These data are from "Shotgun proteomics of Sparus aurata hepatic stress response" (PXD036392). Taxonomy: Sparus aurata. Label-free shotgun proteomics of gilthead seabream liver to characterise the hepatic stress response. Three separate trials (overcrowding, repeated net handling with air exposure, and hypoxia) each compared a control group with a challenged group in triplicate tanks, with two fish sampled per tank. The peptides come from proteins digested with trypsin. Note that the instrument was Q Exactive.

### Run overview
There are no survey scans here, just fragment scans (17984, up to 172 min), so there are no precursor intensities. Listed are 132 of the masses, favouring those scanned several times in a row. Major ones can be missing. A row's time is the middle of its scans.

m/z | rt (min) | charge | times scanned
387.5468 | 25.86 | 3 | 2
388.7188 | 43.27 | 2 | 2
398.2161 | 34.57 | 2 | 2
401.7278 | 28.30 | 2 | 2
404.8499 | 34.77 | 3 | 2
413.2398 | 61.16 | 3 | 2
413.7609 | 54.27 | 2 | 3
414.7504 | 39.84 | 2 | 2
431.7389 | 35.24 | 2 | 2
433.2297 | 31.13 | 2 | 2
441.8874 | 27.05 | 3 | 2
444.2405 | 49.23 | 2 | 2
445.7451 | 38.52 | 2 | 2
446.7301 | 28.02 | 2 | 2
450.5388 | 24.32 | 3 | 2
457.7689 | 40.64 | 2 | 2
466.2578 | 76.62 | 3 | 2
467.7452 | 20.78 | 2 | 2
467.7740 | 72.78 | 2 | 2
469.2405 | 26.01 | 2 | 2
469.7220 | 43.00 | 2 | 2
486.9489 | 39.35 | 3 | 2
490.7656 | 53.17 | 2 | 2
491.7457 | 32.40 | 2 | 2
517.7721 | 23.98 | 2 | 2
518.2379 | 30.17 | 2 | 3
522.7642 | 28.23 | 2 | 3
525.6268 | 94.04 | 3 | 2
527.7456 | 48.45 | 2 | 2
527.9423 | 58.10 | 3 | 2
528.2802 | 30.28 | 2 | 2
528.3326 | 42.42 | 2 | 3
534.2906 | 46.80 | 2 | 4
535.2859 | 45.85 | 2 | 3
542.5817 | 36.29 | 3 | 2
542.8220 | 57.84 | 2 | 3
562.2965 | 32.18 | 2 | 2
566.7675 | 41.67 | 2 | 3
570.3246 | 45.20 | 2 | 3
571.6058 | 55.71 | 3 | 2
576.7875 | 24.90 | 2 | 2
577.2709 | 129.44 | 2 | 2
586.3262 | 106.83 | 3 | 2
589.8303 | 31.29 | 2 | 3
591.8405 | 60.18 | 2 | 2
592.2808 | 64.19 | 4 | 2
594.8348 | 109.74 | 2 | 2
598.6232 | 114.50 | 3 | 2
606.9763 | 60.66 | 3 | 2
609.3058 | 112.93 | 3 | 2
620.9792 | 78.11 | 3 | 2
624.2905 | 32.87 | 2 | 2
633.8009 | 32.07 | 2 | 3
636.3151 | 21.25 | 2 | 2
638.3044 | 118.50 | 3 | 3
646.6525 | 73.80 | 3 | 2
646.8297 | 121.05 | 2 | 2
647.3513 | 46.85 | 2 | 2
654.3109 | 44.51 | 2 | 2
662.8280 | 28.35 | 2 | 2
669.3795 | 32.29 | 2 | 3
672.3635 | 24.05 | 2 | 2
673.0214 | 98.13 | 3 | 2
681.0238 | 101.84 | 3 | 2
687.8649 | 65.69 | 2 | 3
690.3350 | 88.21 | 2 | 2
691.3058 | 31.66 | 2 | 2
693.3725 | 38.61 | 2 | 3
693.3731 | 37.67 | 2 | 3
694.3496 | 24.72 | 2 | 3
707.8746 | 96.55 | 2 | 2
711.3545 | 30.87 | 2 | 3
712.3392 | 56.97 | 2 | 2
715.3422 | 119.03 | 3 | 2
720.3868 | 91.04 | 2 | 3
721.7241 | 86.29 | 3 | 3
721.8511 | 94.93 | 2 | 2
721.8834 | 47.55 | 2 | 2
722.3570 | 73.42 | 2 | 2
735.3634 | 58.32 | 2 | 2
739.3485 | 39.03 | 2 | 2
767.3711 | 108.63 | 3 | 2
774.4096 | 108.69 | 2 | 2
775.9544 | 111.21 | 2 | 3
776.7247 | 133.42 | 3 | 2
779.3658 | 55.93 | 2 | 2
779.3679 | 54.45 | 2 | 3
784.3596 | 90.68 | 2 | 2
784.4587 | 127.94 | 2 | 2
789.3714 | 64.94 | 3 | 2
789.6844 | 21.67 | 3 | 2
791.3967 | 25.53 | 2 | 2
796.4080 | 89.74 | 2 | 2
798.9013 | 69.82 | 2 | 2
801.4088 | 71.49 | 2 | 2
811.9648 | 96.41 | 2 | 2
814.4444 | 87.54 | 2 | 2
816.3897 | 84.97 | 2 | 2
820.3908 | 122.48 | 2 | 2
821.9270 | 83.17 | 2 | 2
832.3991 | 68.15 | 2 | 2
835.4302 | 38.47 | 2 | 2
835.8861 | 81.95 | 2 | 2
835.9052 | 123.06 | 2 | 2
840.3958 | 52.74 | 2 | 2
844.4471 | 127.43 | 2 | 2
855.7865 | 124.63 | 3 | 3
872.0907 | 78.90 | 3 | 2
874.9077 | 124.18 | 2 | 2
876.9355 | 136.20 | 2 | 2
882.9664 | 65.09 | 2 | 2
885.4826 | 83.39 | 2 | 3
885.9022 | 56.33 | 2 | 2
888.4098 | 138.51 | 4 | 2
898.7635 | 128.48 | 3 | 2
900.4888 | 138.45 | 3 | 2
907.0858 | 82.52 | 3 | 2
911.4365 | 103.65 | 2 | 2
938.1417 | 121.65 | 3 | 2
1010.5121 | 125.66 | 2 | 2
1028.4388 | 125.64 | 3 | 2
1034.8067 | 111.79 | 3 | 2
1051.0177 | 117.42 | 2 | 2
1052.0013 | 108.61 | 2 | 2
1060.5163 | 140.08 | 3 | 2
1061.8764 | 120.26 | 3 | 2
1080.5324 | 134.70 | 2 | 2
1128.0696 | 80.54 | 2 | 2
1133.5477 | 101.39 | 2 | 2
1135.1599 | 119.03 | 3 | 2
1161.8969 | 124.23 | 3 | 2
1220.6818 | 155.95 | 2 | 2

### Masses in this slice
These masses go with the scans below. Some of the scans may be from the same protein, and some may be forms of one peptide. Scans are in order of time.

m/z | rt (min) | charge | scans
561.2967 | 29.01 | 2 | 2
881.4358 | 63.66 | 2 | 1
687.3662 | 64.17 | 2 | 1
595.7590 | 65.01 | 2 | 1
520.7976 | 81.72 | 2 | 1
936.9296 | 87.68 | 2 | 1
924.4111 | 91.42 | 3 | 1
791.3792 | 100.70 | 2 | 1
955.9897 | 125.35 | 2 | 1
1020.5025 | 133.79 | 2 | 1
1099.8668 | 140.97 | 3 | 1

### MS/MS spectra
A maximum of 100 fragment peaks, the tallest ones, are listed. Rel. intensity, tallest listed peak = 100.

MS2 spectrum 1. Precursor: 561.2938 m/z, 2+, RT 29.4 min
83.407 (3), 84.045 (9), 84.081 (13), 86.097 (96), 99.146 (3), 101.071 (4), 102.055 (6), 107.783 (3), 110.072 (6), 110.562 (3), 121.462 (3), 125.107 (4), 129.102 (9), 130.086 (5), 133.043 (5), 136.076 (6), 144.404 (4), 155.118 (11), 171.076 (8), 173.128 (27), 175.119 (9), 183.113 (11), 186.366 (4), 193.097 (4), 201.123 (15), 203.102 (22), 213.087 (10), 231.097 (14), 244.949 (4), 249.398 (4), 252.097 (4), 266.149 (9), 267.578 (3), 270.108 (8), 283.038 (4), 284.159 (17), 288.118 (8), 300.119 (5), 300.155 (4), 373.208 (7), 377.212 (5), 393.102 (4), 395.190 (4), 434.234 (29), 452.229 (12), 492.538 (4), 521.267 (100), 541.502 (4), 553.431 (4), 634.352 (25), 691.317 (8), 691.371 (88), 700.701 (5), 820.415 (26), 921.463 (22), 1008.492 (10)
Fragment assignments: imm E-H2O 84.045; imm L/I 86.097; imm E 102.055; a2 173.128; y1 175.119; b2-H2O 183.113; b2 201.123; internal TT 203.102; internal TE-H2O 213.087; internal TE 231.097; internal TEG-H2O 270.108; b3-H2O 284.159; internal TEG 288.118; internal EGI 300.155; y3 377.212; y4 434.234; y9-H2O^2 452.229; y5 521.267; y6 634.352; y7 691.371; y8 820.415; y9 921.463; y10 1008.492
Peptide: LSTEGISGTTR [very high]
Source protein: Cytochrome P450, family 2, subfamily N, polypeptide 13 (LOC115592003, A0A671VYZ4)

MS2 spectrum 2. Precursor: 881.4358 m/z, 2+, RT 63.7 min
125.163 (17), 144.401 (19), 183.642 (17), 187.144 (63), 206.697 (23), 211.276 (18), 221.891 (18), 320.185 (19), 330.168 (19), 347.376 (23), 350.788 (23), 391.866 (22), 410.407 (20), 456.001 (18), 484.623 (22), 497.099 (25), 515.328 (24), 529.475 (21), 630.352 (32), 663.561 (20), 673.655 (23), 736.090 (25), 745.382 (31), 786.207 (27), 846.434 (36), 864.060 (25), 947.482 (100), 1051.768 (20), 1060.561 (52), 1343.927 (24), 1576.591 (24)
Fragment assignments: a2 187.144; b3 330.168; y4 515.328; y5 630.352; y6 745.382; y7 846.434; y8 947.482; y9 1060.561
Peptide: TIDSGNNLTTDDIVQR [high]
Source protein: ethanolamine-phosphate cytidylyltransferase (PCYT2, A0A671TMN2)

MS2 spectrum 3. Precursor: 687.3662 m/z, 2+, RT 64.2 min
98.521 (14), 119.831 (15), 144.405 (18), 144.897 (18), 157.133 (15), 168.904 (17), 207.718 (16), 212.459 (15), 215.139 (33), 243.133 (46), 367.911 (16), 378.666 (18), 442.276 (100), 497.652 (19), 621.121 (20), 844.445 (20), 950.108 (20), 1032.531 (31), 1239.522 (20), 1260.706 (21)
Fragment assignments: a2 215.139; b2 243.133; y4 442.276; y8 844.445; y10 1032.531
Peptide: ELVSTLSSDPAVR [high]
Source protein: Enoyl CoA hydratase domain containing 2 (ECHDC2, A0A671VB09)

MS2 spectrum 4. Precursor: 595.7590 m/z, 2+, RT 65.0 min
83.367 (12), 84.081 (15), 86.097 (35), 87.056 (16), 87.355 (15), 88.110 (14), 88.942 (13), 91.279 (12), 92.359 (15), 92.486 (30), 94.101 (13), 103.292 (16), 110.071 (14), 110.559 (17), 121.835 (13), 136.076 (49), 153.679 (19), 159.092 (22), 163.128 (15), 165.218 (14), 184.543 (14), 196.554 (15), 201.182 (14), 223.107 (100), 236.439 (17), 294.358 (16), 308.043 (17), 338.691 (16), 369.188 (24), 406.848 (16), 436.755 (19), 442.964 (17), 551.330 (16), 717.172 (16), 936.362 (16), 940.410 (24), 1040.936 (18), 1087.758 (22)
Fragment assignments: imm K-NH3 84.081; imm N 87.056; imm Y 136.076; imm W 159.092; a2 223.107; y8 940.410
Peptide: SYGSNFSWDK [low]
Source protein: NADH dehydrogenase [ubiquinone] iron-sulfur protein 4, mitochondrial (NDUFS4, A0A671XPI4), if the peptide is right

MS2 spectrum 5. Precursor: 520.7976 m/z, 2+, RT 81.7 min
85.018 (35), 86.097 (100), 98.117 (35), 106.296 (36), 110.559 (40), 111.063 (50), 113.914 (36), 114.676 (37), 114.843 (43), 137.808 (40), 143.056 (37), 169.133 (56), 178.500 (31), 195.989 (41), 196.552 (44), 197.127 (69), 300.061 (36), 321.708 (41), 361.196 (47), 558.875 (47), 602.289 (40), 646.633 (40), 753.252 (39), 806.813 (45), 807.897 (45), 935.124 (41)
Fragment assignments: a2 169.133; b2 197.127; y2 361.196
Peptide: VPVAVVDWR [high]
Source protein: Perforin-1-like (LOC115585320, A0A671TGM2)

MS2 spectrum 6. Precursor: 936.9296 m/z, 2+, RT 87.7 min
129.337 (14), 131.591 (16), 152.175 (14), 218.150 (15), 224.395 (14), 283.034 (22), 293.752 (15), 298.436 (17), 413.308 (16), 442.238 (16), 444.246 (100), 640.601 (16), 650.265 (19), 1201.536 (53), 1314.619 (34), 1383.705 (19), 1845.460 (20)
Fragment assignments: y2 218.150; y4 444.246; y11 1201.536; y12 1314.619
Peptide: LDDSQLGSTDYSFPEAK [high]
Source protein: Plakophilin 3b (LOC115579851, A0A671UC39)

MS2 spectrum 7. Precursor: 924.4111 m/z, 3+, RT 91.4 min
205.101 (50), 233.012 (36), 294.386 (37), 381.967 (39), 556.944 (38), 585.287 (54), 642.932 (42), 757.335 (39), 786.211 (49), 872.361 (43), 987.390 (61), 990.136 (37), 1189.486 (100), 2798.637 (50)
Fragment assignments: a2 205.101; y5 585.287; y7 757.335; y8 872.361; y9 987.390; y11 1189.486
Peptide: TMYGLDSGIQSGATTVTTDDGDYSTSK [low]
Source protein: Junction plakoglobin a (JUP, A0A671TTF4), if the peptide is right

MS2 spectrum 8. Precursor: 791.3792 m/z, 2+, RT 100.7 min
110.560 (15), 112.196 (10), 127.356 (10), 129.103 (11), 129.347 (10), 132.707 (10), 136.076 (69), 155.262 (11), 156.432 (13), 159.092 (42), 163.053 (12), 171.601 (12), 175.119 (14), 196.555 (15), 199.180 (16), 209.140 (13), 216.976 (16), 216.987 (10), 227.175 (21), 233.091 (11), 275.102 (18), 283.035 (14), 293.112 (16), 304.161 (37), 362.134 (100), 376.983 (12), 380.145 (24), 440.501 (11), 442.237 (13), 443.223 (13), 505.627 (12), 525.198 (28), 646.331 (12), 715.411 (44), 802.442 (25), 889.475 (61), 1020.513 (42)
Fragment assignments: none made
Peptide: none found

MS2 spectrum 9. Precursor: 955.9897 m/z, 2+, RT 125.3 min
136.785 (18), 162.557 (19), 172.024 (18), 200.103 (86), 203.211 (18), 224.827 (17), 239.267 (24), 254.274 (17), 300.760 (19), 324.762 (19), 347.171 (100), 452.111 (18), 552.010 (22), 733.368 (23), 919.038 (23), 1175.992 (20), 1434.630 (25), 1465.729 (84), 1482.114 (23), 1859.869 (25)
Fragment assignments: b2 200.103; b3 347.171; y14^2 733.368; y14 1465.729
Peptide: AQFVPGYNLGGEGFDIVK [low]
Source protein: Perforin-1-like (LOC115585320, A0A671TGM2), if the peptide is right

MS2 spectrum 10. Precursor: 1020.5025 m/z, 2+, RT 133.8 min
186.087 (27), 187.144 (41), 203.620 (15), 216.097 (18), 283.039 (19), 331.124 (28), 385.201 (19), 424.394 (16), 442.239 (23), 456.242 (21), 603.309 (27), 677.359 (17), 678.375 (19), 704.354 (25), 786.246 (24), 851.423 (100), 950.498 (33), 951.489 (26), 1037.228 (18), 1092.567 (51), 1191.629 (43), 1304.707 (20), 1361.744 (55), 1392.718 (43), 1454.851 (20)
Fragment assignments: b2 186.087; internal NT 216.097; internal NTD 331.124; y5 603.309; y6 704.354; y7 851.423; y8 950.498; y10 1092.567; y11 1191.629; y12 1304.707; y13 1361.744
Peptide: ANNTDYGLVAAVFTNDINK [very high]
Source protein: Aldehyde dehydrogenase 1 family, member A2 (ALDH1A2, A0A671YRC6)

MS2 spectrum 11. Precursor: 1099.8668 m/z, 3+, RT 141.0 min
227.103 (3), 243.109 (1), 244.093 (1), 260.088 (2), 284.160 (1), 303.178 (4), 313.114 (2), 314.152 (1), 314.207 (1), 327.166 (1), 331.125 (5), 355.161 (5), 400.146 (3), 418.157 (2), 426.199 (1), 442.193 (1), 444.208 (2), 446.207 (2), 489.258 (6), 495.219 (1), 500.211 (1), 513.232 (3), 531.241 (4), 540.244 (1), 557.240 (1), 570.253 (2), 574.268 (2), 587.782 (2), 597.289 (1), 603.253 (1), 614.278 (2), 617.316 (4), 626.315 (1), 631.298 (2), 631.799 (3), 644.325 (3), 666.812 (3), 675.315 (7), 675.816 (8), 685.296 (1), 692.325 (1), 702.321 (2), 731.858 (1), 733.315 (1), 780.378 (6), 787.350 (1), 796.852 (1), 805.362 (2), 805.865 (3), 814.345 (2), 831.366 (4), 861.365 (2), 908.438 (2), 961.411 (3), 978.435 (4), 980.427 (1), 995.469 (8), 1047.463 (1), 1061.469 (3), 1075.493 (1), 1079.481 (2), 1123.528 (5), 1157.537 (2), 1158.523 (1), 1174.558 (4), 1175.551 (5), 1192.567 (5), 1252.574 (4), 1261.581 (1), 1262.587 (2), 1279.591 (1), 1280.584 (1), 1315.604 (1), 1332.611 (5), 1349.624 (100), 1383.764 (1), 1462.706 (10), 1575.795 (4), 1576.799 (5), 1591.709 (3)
Fragment assignments: internal PE 227.103; internal NQ 243.109; internal AGD 244.093; internal GDS 260.088; y2 303.178; b3-H2O 314.152; internal SLL 314.207; internal SAGD 331.125; internal PEQ 355.161; internal PEQS 442.193; b4 446.207; y3 489.258; internal NQQE 500.211; b5-NH3 557.240; internal PEQSQ 570.253; b5 574.268; y4 617.316; y10^2 675.315; y10^2 isotope 675.816; b6-NH3 685.296; b6 702.321; y11^2 731.858; internal PEQSQY 733.315; y5 780.378; b7-NH3 814.345; b7 831.366; y6 908.438; b8-NH3 961.411; b8 978.435; y7 995.469; b9-H2O 1061.469; b9 1079.481; y8 1123.528; b10-H2O 1174.558; b10 1192.567; y9 1252.574; b11-H2O 1261.581; b11-H2O isotope 1262.587; b11 1279.591; b11 isotope 1280.584; y10 1349.624; y11 1462.706; y12 1575.795; y12 isotope 1576.799; b15-H2O 1591.709
Peptide: VTMNQQEFTLSAGDSLLIPEQSQYQWQR [very high]
Source protein: 3-hydroxyanthranilate 3,4-dioxygenase (HAAO, A0A671V7P0)

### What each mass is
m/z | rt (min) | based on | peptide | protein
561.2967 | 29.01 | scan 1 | LSTEGISGTTR | Cytochrome P450, family 2, subfamily N, polypeptide 13 (A0A671VYZ4)
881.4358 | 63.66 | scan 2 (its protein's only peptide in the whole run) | TIDSGNNLTTDDIVQR | PCYT2 (rests on one peptide)
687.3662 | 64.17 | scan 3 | ELVSTLSSDPAVR | ECHDC2
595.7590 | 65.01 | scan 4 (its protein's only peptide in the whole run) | SYGSNFSWDK (uncertain) | NDUFS4, if the peptide is right (rests on one peptide)
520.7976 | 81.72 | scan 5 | VPVAVVDWR | Perforin-1-like (A0A671TGM2)
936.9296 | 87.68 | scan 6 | LDDSQLGSTDYSFPEAK | Plakophilin 3b (A0A671UC39)
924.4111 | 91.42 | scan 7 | TMYGLDSGIQSGATTVTTDDGDYSTSK (uncertain) | JUP, if the peptide is right
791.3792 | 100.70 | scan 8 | unassigned | -
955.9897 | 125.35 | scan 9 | AQFVPGYNLGGEGFDIVK (uncertain) | Perforin-1-like (A0A671TGM2), if the peptide is right
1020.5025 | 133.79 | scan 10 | ANNTDYGLVAAVFTNDINK | ALDH1A2
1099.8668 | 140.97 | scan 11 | VTMNQQEFTLSAGDSLLIPEQSQYQWQR | HAAO